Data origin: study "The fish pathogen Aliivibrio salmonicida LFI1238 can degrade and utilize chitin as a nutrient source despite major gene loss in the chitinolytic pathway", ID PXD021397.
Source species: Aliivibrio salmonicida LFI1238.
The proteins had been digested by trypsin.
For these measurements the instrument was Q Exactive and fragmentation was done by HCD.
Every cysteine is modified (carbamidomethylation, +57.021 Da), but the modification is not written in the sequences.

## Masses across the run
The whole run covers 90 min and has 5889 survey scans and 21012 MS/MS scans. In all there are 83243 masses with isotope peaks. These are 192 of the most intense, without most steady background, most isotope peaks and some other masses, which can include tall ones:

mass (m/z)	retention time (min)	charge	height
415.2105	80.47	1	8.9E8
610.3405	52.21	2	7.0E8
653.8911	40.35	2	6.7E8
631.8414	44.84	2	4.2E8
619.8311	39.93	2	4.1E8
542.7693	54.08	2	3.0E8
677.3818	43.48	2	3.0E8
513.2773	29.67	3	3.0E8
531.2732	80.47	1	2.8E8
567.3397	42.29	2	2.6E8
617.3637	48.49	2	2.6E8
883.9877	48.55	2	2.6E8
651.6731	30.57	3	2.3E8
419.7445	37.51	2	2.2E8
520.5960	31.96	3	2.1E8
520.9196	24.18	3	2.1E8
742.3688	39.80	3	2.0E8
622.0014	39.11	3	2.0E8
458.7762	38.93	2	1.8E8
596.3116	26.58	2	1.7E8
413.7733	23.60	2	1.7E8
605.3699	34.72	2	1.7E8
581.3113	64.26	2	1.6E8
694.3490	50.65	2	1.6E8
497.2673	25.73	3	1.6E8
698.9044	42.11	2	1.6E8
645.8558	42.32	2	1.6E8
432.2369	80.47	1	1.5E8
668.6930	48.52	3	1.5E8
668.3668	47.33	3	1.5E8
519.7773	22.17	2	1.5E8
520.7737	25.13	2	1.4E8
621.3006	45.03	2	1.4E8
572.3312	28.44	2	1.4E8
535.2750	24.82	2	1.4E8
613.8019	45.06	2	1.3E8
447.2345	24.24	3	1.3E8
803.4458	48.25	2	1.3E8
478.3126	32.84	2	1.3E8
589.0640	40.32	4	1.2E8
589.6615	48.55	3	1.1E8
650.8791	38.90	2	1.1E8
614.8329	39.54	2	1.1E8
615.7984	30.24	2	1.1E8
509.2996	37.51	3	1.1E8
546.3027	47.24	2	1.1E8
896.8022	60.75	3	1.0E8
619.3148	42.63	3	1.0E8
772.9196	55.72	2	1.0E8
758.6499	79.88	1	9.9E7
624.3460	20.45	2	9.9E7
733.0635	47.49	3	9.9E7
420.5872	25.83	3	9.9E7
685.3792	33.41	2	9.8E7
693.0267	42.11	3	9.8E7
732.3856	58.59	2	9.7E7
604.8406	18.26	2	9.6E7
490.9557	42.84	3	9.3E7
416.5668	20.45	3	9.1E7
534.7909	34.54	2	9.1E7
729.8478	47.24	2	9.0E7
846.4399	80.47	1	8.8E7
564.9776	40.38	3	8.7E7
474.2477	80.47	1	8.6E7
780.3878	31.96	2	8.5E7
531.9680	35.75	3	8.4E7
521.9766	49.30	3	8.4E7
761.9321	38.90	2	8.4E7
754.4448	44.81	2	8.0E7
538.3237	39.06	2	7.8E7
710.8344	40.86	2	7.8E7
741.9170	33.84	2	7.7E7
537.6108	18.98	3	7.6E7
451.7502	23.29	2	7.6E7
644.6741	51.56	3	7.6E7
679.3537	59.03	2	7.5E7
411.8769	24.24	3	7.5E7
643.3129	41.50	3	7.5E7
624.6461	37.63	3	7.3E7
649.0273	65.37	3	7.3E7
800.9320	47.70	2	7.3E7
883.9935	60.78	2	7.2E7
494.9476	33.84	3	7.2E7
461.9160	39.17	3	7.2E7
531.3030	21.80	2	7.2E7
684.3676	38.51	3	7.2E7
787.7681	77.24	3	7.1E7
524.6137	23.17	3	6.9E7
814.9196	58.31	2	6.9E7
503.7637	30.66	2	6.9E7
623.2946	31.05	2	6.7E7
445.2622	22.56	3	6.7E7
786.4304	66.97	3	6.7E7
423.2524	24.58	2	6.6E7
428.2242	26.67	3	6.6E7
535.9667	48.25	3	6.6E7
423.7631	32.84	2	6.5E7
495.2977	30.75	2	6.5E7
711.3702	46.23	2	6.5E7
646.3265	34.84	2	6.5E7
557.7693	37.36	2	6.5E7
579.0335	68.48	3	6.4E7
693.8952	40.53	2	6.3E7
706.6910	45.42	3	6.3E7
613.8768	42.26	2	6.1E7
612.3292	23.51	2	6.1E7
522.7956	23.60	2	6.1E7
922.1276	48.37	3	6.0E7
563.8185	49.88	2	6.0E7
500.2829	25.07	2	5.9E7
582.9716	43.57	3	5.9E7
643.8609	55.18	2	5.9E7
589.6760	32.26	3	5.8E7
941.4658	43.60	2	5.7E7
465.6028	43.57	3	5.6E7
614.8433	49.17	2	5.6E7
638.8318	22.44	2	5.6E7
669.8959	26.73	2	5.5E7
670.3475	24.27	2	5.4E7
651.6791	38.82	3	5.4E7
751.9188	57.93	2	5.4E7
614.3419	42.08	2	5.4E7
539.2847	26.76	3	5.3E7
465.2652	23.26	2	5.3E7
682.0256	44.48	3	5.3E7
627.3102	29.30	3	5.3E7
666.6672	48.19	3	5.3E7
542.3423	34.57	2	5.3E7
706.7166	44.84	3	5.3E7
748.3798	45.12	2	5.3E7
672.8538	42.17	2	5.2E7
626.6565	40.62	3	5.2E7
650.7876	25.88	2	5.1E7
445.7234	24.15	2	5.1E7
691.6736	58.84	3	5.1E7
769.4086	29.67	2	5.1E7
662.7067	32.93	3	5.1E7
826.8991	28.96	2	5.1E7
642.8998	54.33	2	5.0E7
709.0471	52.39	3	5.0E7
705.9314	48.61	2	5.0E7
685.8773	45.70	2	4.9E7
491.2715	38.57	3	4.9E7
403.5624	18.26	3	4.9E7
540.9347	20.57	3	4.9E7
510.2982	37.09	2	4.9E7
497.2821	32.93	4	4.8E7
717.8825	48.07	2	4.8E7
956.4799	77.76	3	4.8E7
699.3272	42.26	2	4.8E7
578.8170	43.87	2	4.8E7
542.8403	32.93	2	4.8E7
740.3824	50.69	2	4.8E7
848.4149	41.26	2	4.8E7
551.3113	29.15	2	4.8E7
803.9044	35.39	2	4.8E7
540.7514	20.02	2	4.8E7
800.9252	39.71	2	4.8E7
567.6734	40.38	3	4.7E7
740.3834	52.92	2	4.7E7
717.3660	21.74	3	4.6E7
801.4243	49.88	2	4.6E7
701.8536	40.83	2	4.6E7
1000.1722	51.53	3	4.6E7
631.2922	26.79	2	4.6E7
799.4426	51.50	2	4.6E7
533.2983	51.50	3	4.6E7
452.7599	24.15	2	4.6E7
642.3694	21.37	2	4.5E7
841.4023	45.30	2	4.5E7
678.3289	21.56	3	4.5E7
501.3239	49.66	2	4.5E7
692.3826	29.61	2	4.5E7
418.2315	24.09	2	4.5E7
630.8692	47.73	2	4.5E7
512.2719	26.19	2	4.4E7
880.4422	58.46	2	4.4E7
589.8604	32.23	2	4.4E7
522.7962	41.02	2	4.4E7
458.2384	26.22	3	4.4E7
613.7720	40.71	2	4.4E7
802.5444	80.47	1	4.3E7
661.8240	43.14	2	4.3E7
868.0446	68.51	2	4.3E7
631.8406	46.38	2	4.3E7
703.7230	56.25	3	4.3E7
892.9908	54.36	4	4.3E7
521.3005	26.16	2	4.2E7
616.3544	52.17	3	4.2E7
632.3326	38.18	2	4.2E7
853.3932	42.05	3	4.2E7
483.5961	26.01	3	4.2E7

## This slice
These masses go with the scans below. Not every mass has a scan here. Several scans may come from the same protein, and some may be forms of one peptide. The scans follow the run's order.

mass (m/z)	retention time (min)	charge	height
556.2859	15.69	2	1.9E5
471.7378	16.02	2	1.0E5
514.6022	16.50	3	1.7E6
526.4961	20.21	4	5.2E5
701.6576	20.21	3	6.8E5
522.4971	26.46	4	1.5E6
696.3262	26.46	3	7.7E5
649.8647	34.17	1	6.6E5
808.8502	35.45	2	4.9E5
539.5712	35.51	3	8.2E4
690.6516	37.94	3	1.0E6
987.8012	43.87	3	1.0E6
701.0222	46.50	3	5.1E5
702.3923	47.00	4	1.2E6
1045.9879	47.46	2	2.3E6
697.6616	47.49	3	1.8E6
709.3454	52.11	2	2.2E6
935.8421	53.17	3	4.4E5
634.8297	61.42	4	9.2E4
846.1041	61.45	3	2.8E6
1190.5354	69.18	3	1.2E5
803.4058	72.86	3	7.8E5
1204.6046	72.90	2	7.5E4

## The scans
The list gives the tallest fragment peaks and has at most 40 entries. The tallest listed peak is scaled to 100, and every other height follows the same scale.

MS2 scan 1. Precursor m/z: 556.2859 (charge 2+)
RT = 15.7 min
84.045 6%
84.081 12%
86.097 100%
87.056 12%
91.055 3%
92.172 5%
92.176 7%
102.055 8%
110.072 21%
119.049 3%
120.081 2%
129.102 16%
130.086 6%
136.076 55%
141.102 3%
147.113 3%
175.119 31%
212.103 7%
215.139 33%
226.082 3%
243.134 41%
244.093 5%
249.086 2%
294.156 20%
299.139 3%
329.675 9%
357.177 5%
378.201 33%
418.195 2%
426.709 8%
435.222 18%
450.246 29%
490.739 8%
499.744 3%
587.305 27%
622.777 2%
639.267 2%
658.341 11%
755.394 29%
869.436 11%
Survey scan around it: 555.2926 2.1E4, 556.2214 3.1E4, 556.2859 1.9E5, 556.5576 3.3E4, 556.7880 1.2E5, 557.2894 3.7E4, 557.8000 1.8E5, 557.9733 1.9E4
Call: IENPAHGFAR (prob. 99%)
Explained peaks:
84.045 → E-H2O immonium
86.097 → L/I immonium
87.056 → N immonium
102.055 → E immonium
110.072 → H immonium
120.081 → F immonium
175.119 → y1+
212.103 → NP internal
215.139 → a2+
226.082 → EN-H2O internal
243.134 → b2+
244.093 → EN internal
294.156 → y5++
329.675 → y6++
357.177 → b3+
378.201 → y7++
426.709 → y8-NH3++
435.222 → y8++
450.246 → y4+
490.739 → y9-H2O++
499.744 → y9++
587.305 → y5+
658.341 → y6+
755.394 → y7+
869.436 → y8+

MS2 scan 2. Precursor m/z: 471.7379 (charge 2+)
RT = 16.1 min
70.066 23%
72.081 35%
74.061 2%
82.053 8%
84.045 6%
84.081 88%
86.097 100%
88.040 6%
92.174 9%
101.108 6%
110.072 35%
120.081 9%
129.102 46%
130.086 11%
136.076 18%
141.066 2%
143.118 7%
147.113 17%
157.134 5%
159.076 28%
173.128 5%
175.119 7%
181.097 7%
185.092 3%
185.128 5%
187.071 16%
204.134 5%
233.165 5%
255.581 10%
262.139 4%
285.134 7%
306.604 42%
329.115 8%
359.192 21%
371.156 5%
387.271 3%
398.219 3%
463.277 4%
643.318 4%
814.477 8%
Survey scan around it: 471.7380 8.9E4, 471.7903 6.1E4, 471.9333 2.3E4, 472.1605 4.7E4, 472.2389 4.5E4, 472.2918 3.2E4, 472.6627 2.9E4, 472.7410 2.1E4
Call: DAIFHPDK (prob. 99%)
Explained peaks:
70.066 → P immonium
84.081 → K-NH3 immonium
86.097 → L/I immonium
88.040 → a1+
101.108 → K immonium
110.072 → H immonium
120.081 → F immonium
129.102 → y1-H2O+
130.086 → y1-NH3+
147.113 → y1+
157.134 → AI-CO internal
159.076 → a2+
185.128 → AI internal
187.071 → b2+
262.139 → y2+
285.134 → FH internal
359.192 → y3+
398.219 → IFH internal
643.318 → y5+

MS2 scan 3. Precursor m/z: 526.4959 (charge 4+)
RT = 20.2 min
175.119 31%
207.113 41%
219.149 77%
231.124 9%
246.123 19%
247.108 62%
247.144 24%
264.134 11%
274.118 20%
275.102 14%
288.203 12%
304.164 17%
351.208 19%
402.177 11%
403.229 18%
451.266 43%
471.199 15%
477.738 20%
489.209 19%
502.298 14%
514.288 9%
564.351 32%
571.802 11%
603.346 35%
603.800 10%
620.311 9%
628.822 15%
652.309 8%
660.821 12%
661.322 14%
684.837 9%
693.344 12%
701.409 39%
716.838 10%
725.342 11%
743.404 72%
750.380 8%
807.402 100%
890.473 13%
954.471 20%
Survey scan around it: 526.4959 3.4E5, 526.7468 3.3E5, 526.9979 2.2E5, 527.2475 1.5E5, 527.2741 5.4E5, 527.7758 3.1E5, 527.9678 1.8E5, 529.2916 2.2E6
Call: QYQSFENDM[Oxidation]DKHIYLR (prob. 99%)
Explained peaks:
175.119 → y1+
264.134 → a2+
274.118 → b2-H2O+
275.102 → b2-NH3+
288.203 → y2+
351.208 → y5++
402.177 → b3-H2O+
451.266 → y3+
489.209 → b4-H2O+
564.351 → y4+
571.802 → y9-CH4SO++
603.800 → y9++
628.822 → y10-CH4SO++
652.309 → y10-NH3++
660.821 → y10++
661.322 → y10++ 13C
693.344 → y11-CH4SO++
701.409 → y5+
725.342 → y11++

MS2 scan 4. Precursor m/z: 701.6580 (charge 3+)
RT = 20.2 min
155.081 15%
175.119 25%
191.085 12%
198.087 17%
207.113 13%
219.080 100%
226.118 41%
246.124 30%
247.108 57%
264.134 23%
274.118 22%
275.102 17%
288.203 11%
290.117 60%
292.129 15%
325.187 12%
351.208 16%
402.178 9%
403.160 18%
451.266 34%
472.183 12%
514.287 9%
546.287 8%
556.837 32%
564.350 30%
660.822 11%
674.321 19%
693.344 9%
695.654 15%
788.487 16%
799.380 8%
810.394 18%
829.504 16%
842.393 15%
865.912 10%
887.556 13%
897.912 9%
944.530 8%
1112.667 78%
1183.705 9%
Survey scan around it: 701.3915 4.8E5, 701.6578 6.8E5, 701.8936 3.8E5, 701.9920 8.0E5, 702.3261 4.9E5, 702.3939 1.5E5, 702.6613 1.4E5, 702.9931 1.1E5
The same neutral mass as scan 3, at another charge and at about the same time. The peaks in common include that scan's y1+, y2+, y3+, y4+, y5++ and y10++.
Call: QYQSFENDM[Oxidation]DKHIYLR (prob. 99%)
Explained peaks:
175.119 → y1+
264.134 → a2+
274.118 → b2-H2O+
275.102 → b2-NH3+
288.203 → y2+
292.129 → b2+
351.208 → y5++
402.178 → b3-H2O+
403.160 → b3-NH3+
451.266 → y3+
514.287 → y8-CH4SO++
546.287 → y8++
564.350 → y4+
660.822 → y10++
695.654 → prec-H2O+++
810.394 → y13-CH4SO++
829.504 → y6+
842.393 → y13++
897.912 → y14-NH3++
944.530 → y7+
Probable second peptide in the scan: M[Oxidation]AAPQVSAEILKK, charge 2, m/z 701.39; its peaks: b2+ 219.080, b3+ 290.117, y7+ 788.487, y8+ 887.556, y10+ 1112.667, y11+ 1183.705

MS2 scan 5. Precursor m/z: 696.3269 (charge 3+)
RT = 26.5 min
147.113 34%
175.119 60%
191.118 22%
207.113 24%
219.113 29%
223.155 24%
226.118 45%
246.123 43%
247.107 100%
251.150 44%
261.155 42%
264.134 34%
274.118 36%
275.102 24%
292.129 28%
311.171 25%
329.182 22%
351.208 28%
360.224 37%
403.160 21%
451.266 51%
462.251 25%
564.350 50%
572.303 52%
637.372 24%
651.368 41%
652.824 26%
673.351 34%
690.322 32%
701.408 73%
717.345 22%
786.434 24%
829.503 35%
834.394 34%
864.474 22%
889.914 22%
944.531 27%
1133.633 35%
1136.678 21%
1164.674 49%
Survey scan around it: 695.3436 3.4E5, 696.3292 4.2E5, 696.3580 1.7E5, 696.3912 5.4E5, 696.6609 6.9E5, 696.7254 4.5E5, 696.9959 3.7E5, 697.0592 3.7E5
Against scan 4, the neutral mass is about 15.99 Da lighter. Recurring here: that scan's b2+, y1+, y3+, y4+, y5++, y6+ and y7+. Moved by the same mass, divided by the ion's charge: that scan's y10++ to 652.824, y13++ to 834.394.
Call: QYQSFENDMDKHIYLR (prob. 99%)
Explained peaks:
175.119 → y1+
223.155 → HI-CO internal
251.150 → HI internal
264.134 → a2+
274.118 → b2-H2O+
275.102 → b2-NH3+
292.129 → b2+
351.208 → y5++
403.160 → b3-NH3+
451.266 → y3+
564.350 → y4+
652.824 → y10++
690.322 → prec-H2O+++
701.408 → y5+
717.345 → y11++
829.503 → y6+
834.394 → y13++
889.914 → y14-NH3++
944.531 → y7+
Probable second peptide in the scan: ISQILNREPLHITPDVNK, charge 3, m/z 696.39; its peaks: y1+ 147.113, y2+ 261.155, b3+ 329.182, y3+ 360.224, y5+ 572.303, y6+ 673.351, y7+ 786.434, y10+ 1133.633, b10+ 1164.674

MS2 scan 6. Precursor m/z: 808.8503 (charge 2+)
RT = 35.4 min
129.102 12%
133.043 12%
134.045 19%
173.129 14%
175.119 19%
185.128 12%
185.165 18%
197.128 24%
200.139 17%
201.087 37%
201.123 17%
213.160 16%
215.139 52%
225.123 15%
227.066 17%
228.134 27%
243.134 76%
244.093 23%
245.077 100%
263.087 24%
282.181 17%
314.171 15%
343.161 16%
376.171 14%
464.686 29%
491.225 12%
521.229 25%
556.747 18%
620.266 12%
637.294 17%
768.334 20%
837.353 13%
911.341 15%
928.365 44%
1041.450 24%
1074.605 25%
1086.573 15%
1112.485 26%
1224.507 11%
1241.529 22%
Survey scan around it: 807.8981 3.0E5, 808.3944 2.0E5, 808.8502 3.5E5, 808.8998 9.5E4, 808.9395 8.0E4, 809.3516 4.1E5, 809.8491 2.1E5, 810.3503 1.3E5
Call: QIHEEMCLAELED (prob. 99%)
Explained peaks:
133.043 → C(cam) immonium
134.045 → y1+
185.128 → LA internal
201.087 → AE internal
215.139 → EL-CO internal
225.123 → b2-NH3+
243.134 → EL internal
245.077 → y2-H2O+
263.087 → y2+
314.171 → LAE internal
376.171 → y3+
464.686 → b7++
491.225 → b4-NH3+
521.229 → b8++
556.747 → b9++
620.266 → b5-NH3+
637.294 → b5+
768.334 → b6+
911.341 → b7-NH3+
928.365 → b7+
1041.450 → b8+
1112.485 → b9+
1224.507 → b10-NH3+
1241.529 → b10+

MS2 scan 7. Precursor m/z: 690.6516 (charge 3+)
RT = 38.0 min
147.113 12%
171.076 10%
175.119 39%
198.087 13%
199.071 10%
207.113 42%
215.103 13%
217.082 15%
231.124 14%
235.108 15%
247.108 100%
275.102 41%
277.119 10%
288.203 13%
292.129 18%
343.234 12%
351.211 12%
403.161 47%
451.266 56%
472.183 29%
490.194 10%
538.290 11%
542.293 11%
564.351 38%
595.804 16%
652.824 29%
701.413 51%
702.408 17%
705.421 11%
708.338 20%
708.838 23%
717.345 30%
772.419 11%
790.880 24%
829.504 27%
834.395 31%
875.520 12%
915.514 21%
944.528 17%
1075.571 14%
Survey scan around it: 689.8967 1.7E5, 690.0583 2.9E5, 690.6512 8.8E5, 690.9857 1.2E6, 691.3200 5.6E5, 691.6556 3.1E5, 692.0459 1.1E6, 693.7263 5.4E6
Against scan 5, this peptide measures about 17.03 Da lighter. Recurring here: that scan's y4+, y5+, y5++, y6+, y7+, y10++, y11++ and y13++. Shifted by that mass: that scan's b2+ to 275.102.
Call: [Gln->pyro-Glu]-QYQSFENDMDKHIYLR (prob. 99%)
Explained peaks:
175.119 → y1+
207.113 → SF-CO internal
235.108 → SF internal
247.108 → a2+
275.102 → b2+
277.119 → FE internal
288.203 → y2+
292.129 → YQ internal
351.211 → y5++
403.161 → b3+
451.266 → y3+
472.183 → b4-H2O+
490.194 → b4+
538.290 → y8++
564.351 → y4+
595.804 → y9++
652.824 → y10++
701.413 → y5+
708.338 → y11-H2O++
708.838 → y11-NH3++
717.345 → y11++
790.880 → y12++
829.504 → y6+
834.395 → y13++
944.528 → y7+
1075.571 → y8+

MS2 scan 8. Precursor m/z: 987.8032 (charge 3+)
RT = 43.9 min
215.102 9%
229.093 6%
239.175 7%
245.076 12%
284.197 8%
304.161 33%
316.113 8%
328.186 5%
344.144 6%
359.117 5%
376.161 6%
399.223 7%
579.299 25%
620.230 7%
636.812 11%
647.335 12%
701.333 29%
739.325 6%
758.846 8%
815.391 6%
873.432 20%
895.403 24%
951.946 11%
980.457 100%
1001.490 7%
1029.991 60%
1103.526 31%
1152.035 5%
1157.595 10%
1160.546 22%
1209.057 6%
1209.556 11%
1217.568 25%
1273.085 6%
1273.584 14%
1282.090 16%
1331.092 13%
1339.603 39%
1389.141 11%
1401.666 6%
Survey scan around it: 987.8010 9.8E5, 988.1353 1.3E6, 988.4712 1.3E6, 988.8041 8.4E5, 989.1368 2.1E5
Call: ALVDENNFVGLCIDEDRQPELTEER (prob. 99%)
Explained peaks:
215.102 → VD internal
229.093 → NN internal
245.076 → DE internal
284.197 → b3+
304.161 → y2+
328.186 → LVD internal
344.144 → VDE internal
359.117 → DEN internal
376.161 → NNF internal
399.223 → b4+
579.299 → y9++
636.812 → y10++
647.335 → y5+
701.333 → y11++
739.325 → b7-NH3+
758.846 → y12++
815.391 → y13++
873.432 → y7+
895.403 → y14++
951.946 → y15++
980.457 → y16++
1001.490 → y8+
1029.991 → y17++
1103.526 → y18++
1152.035 → y19-NH3++
1157.595 → y9+
1160.546 → y19++
1209.057 → y20-NH3++
1209.556 → y20-NH3++ 13C
1217.568 → y20++
1273.085 → y21-H2O++
1273.584 → y21-NH3++
1282.090 → y21++
1331.092 → y22-NH3++
1339.603 → y22++
1389.141 → y23++
1401.666 → y11+

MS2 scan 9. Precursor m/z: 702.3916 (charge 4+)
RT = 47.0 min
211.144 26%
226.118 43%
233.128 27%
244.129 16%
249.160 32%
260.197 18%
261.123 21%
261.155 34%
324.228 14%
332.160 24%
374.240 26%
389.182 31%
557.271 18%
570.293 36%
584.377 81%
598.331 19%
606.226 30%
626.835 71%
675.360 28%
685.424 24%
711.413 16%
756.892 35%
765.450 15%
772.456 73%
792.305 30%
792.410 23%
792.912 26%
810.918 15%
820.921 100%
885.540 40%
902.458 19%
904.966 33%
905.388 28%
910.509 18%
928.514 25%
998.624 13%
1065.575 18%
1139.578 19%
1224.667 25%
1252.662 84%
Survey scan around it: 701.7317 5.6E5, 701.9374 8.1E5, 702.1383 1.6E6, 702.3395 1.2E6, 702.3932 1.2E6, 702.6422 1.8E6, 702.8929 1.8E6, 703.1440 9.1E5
Call: MNNHIRPLYIPYAGPALLSTPLLNK (prob. 99%)
Explained peaks:
211.144 → PL internal
226.118 → AGP internal
233.128 → PY-CO internal
244.129 → y2-NH3+
261.123 → PY internal
261.155 → y2+
324.228 → PLL internal
332.160 → PYA internal
374.240 → y3+
389.182 → PYAG internal
557.271 → PYAGPA internal
570.293 → b9++
584.377 → y5+
626.835 → b10++
675.360 → b11++
685.424 → y6+
756.892 → b12++
772.456 → y7+
792.410 → b13++
792.912 → b13++ 13C
820.921 → b14++
885.540 → y8+
904.966 → b16++
998.624 → y9+
1139.578 → b9+
1224.667 → a10+
1252.662 → b10+

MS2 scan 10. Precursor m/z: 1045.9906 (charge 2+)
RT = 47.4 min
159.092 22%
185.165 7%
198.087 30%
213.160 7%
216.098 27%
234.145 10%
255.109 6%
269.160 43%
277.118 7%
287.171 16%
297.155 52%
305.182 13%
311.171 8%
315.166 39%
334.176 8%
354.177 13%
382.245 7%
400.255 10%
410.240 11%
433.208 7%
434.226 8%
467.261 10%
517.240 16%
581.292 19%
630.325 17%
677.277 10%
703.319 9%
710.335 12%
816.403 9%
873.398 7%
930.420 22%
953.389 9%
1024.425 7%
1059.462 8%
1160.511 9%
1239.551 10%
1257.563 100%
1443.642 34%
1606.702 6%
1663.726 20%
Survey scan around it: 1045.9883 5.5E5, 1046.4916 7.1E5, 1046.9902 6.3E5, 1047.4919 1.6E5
Call: GGTVIGYWPTEGYEFEASK (prob. 99%)
Explained peaks:
159.092 → W immonium
185.165 → VI-CO internal
198.087 → b3-H2O+
213.160 → VI internal
216.098 → b3+
234.145 → y2+
277.118 → EF internal
287.171 → y3-H2O+
297.155 → b4-H2O+
305.182 → y3+
315.166 → b4+
334.176 → IGY internal
410.240 → b5-H2O+
434.226 → y4+
467.261 → b6-H2O+
581.292 → y5+
630.325 → b7-H2O+
677.277 → PTEGYE internal
710.335 → y6+
816.403 → b8-H2O+
873.398 → y7+
930.420 → y8+
1059.462 → y9+
1160.511 → y10+
1239.551 → y11-H2O+
1257.563 → y11+
1443.642 → y12+
1606.702 → y13+
1663.726 → y14+

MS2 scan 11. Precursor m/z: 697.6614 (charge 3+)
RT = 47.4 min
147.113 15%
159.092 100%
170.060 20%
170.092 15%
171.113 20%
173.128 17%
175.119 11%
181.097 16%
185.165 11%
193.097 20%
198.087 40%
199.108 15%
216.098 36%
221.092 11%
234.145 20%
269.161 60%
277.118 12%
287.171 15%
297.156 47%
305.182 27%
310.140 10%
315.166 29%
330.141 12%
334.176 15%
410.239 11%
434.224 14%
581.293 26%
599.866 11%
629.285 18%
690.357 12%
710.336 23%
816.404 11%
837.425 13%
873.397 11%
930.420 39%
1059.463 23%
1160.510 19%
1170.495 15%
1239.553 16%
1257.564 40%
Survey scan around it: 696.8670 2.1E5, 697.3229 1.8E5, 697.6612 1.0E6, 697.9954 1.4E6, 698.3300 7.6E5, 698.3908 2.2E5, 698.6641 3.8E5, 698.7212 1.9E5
The same neutral mass as scan 10, at another charge and at about the same time. The peaks in common include that scan's y4+, y5+, y6+, y7+, y8+, y9+, y10+ and y11+.
Call: GGTVIGYWPTEGYEFEASK (prob. 99%)
Explained peaks:
147.113 → y1+
159.092 → W immonium
171.113 → IG internal
181.097 → PT-H2O internal
193.097 → GY-CO internal
198.087 → b3-H2O+
199.108 → PT internal
216.098 → b3+
221.092 → GY internal
234.145 → y2+
277.118 → EF internal
287.171 → y3-H2O+
297.156 → b4-H2O+
305.182 → y3+
315.166 → b4+
334.176 → IGY internal
410.239 → b5-H2O+
434.224 → y4+
581.293 → y5+
629.285 → y11++
710.336 → y6+
816.404 → b8-H2O+
873.397 → y7+
930.420 → y8+
1059.463 → y9+
1160.510 → y10+
1239.553 → y11-H2O+
1257.564 → y11+

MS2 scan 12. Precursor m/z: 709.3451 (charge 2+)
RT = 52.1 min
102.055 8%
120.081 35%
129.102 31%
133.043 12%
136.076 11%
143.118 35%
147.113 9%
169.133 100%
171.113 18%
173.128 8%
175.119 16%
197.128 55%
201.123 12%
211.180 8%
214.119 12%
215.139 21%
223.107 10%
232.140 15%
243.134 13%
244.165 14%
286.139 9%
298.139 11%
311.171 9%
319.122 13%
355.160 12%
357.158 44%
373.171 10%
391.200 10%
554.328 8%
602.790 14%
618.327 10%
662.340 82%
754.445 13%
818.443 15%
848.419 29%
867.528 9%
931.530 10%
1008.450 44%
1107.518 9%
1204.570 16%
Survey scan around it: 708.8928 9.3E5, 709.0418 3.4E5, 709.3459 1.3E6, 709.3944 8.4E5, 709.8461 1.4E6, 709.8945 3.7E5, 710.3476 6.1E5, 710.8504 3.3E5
Call: GGVPVCWPWFGR (prob. 99%)
Explained peaks:
120.081 → F immonium
133.043 → C(cam) immonium
175.119 → y1+
214.119 → b3+
232.140 → y2+
311.171 → b4+
357.158 → PVC internal
602.790 → y9++
662.340 → y5+
848.419 → y6+
1008.450 → y7+
1107.518 → y8+
1204.570 → y9+

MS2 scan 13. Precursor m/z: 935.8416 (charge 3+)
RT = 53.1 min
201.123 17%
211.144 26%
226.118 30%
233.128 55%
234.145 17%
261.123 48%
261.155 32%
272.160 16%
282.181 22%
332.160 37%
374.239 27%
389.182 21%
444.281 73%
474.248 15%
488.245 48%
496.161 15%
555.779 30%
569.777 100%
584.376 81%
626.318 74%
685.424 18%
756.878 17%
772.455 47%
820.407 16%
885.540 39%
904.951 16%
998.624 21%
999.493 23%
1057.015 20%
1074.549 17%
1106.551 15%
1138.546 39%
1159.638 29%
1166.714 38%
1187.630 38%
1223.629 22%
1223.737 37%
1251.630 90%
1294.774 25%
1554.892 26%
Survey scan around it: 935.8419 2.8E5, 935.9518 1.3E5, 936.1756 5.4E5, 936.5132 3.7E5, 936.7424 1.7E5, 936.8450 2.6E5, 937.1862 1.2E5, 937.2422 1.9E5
Call: M[Oxidation]N[Ammonia-loss]NHIRPLYIPYAGPALLSTPLLNK (prob. 35%) / M[Oxidation]NN[Ammonia-loss]HIRPLYIPYAGPALLSTPLLNK (prob. 35%)
Positional isomers that this scan does not fully resolve.
Explained peaks for the leading candidate:
201.123 → LS internal
211.144 → PL internal
226.118 → AGP internal
233.128 → PY-CO internal
261.123 → PY internal
261.155 → y2+
282.181 → PAL internal
332.160 → PYA internal
374.239 → y3+
389.182 → PYAG internal
488.245 → b8++
496.161 → b4+
569.777 → b9++
584.376 → y5+
626.318 → b10++
685.424 → y6+
772.455 → y7+
820.407 → b14++
885.540 → y8+
998.624 → y9+
1074.549 → b9-CH4SO+
1138.546 → b9+
1166.714 → y11+
1187.630 → b10-CH4SO+
1223.629 → a10+
1223.737 → y12+
1251.630 → b10+
1294.774 → y13+
1554.892 → y15+

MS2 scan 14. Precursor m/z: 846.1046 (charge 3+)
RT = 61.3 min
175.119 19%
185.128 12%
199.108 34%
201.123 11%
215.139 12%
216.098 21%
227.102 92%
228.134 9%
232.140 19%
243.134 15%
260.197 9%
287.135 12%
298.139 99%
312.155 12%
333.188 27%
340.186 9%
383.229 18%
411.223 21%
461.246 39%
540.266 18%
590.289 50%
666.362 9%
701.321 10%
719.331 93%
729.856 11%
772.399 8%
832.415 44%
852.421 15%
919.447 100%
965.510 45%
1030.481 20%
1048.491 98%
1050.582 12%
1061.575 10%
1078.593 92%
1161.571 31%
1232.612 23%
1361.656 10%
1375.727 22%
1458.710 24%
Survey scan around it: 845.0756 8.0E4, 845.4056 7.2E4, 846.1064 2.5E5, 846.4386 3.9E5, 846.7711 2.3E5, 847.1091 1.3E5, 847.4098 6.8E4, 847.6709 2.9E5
Call: KYFNLEGLLPEAIESIEEQTGR (prob. 99%)
Explained peaks:
175.119 → y1+
185.128 → AI internal
199.108 → PE-CO internal
201.123 → SI internal
215.139 → LE-CO internal
227.102 → PE internal
228.134 → NL internal
232.140 → y2+
243.134 → LE internal
287.135 → y5-NH3++
298.139 → PEA internal
333.188 → y3+
340.186 → LPE internal
411.223 → LPEA internal
461.246 → y4+
540.266 → PEAIE internal
590.289 → y5+
666.362 → b5+
701.321 → y6-H2O+
719.331 → y6+
729.856 → y13++
832.415 → y7+
852.421 → b7+
919.447 → y8+
965.510 → b8+
1030.481 → y9-H2O+
1048.491 → y9+
1061.575 → b9-NH3+
1078.593 → b9+
1161.571 → y10+
1232.612 → y11+
1361.656 → y12+
1375.727 → b12+
1458.710 → y13+

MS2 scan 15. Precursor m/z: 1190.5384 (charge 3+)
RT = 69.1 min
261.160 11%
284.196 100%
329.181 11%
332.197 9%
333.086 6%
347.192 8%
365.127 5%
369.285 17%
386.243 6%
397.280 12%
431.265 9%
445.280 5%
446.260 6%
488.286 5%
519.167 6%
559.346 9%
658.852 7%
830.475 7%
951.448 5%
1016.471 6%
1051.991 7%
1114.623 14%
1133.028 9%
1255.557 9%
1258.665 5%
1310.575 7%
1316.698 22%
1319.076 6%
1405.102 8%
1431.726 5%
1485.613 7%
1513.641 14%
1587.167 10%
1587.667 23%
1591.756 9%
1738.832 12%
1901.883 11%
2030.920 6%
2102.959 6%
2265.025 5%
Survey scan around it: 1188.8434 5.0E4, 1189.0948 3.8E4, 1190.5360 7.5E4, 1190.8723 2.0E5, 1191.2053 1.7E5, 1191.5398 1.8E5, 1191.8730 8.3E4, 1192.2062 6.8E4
Call: LVAIFGCGDQEDYAEYFCDAMGNIRDIVEAK (prob. 99%)
Explained peaks:
261.160 → IF internal
284.196 → b3+
329.181 → y3-H2O+
332.197 → AIF internal
333.086 → CGD internal
347.192 → y3+
365.127 → FGC internal
369.285 → a4+
397.280 → b4+
431.265 → VAIF internal
446.260 → y4+
559.346 → y5+
658.852 → y12++
830.475 → y7+
951.448 → y16++
1114.623 → y10+
1133.028 → y19++
1310.575 → y22-NH3++
1316.698 → y12+
1319.076 → y22++
1405.102 → y24++
1431.726 → y13+
1513.641 → y26++
1587.167 → y27++
1587.667 → y27++ 13C
1591.756 → y14+
1738.832 → y15+
1901.883 → y16+
2030.920 → y17+
2265.025 → y19+

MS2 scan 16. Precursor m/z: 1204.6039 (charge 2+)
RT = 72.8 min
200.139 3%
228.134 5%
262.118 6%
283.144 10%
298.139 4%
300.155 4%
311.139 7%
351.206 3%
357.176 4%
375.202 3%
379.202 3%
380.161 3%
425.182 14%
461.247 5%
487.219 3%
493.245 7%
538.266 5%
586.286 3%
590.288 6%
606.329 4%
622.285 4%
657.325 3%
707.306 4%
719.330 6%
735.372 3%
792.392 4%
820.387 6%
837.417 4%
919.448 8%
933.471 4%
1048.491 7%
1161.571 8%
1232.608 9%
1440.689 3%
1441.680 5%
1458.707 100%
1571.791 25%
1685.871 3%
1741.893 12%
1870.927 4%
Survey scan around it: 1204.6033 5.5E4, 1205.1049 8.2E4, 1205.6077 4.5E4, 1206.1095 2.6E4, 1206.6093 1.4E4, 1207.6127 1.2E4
Relative to scan 14, the neutral mass is about 128.10 Da lighter. Shared peaks include that scan's y4+, y5+, y6+, y8+, y9+, y10+, y11+ and y13+. Moved by the same mass: scan 14's b5+ to 538.266 (b4+ here), b8+ to 837.417 (b7+ here).
Call: YFNLEGLLPEAIESIEEQTGR (prob. 99%)
Explained peaks:
200.139 → NL-CO internal
228.134 → NL internal
262.118 → FN internal
283.144 → a2+
298.139 → PEA internal
300.155 → LEG internal
311.139 → b2+
357.176 → NLE internal
375.202 → FNL internal
425.182 → b3+
461.247 → y4+
538.266 → b4+
590.288 → y5+
707.306 → b6-NH3+
719.330 → y6+
820.387 → b7-NH3+
837.417 → b7+
919.448 → y8+
933.471 → b8-NH3+
1048.491 → y9+
1161.571 → y10+
1232.608 → y11+
1440.689 → y13-H2O+
1441.680 → y13-NH3+
1458.707 → y13+
1571.791 → y14+
1741.893 → y16+
1870.927 → y17+

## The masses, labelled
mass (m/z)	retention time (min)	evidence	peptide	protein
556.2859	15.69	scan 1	IENPAHGFAR	Putative glucose-6-phosphate 1-epimerase (B6ENN9)
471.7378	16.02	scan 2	DAIFHPDK	Putative glucose-6-phosphate 1-epimerase (B6ENN9)
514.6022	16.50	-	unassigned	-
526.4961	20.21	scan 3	QYQSFENDM[Oxidation]DKHIYLR	maeA
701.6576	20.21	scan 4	QYQSFENDM[Oxidation]DKHIYLR	maeA
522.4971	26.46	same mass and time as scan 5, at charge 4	QYQSFENDMDKHIYLR	maeA
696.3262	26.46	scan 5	QYQSFENDMDKHIYLR	maeA
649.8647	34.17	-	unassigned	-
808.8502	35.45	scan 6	QIHEEMCLAELED	fldA
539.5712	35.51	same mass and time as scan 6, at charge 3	QIHEEMCLAELED	fldA
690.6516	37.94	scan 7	[Gln->pyro-Glu]-QYQSFENDMDKHIYLR	maeA
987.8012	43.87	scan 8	ALVDENNFVGLCIDEDRQPELTEER	fldA
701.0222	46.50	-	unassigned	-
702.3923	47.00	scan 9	MNNHIRPLYIPYAGPALLSTPLLNK	maeA
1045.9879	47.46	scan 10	GGTVIGYWPTEGYEFEASK	fldA
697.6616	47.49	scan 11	GGTVIGYWPTEGYEFEASK	fldA
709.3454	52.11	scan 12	GGVPVCWPWFGR	Putative glucose-6-phosphate 1-epimerase (B6ENN9)
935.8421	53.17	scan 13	M[Oxidation]N[Ammonia-loss]NHIRPLYIPYAGPALLSTPLLNK (only a guess)	maeA, if the peptide is right
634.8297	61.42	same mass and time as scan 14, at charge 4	KYFNLEGLLPEAIESIEEQTGR	maeA
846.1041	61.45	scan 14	KYFNLEGLLPEAIESIEEQTGR	maeA
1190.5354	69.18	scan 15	LVAIFGCGDQEDYAEYFCDAMGNIRDIVEAK	fldA
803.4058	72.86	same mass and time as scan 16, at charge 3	YFNLEGLLPEAIESIEEQTGR	maeA
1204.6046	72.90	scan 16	YFNLEGLLPEAIESIEEQTGR	maeA

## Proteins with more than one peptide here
- Scans 1, 2 and 12: 3 peptides of Putative glucose-6-phosphate 1-epimerase (VSAL_I1848, B6ENN9). These scans cover residues 62-69 and 73-94 of its 291 residues.
- Scans 3, 4, 5, 7, 9, 14 and 16: 4 peptides of NAD-dependent malic enzyme (maeA, B6EK11). These scans cover residues 1-25, 35-56 and 60-75 of its 562 residues. Scan 13 may belong here too.
- Scans 6, 8, 10, 11 and 15: 4 peptides of Flavodoxin (fldA, B6EHM0). These scans cover residues 82-156 and 163-175 of its 175 residues.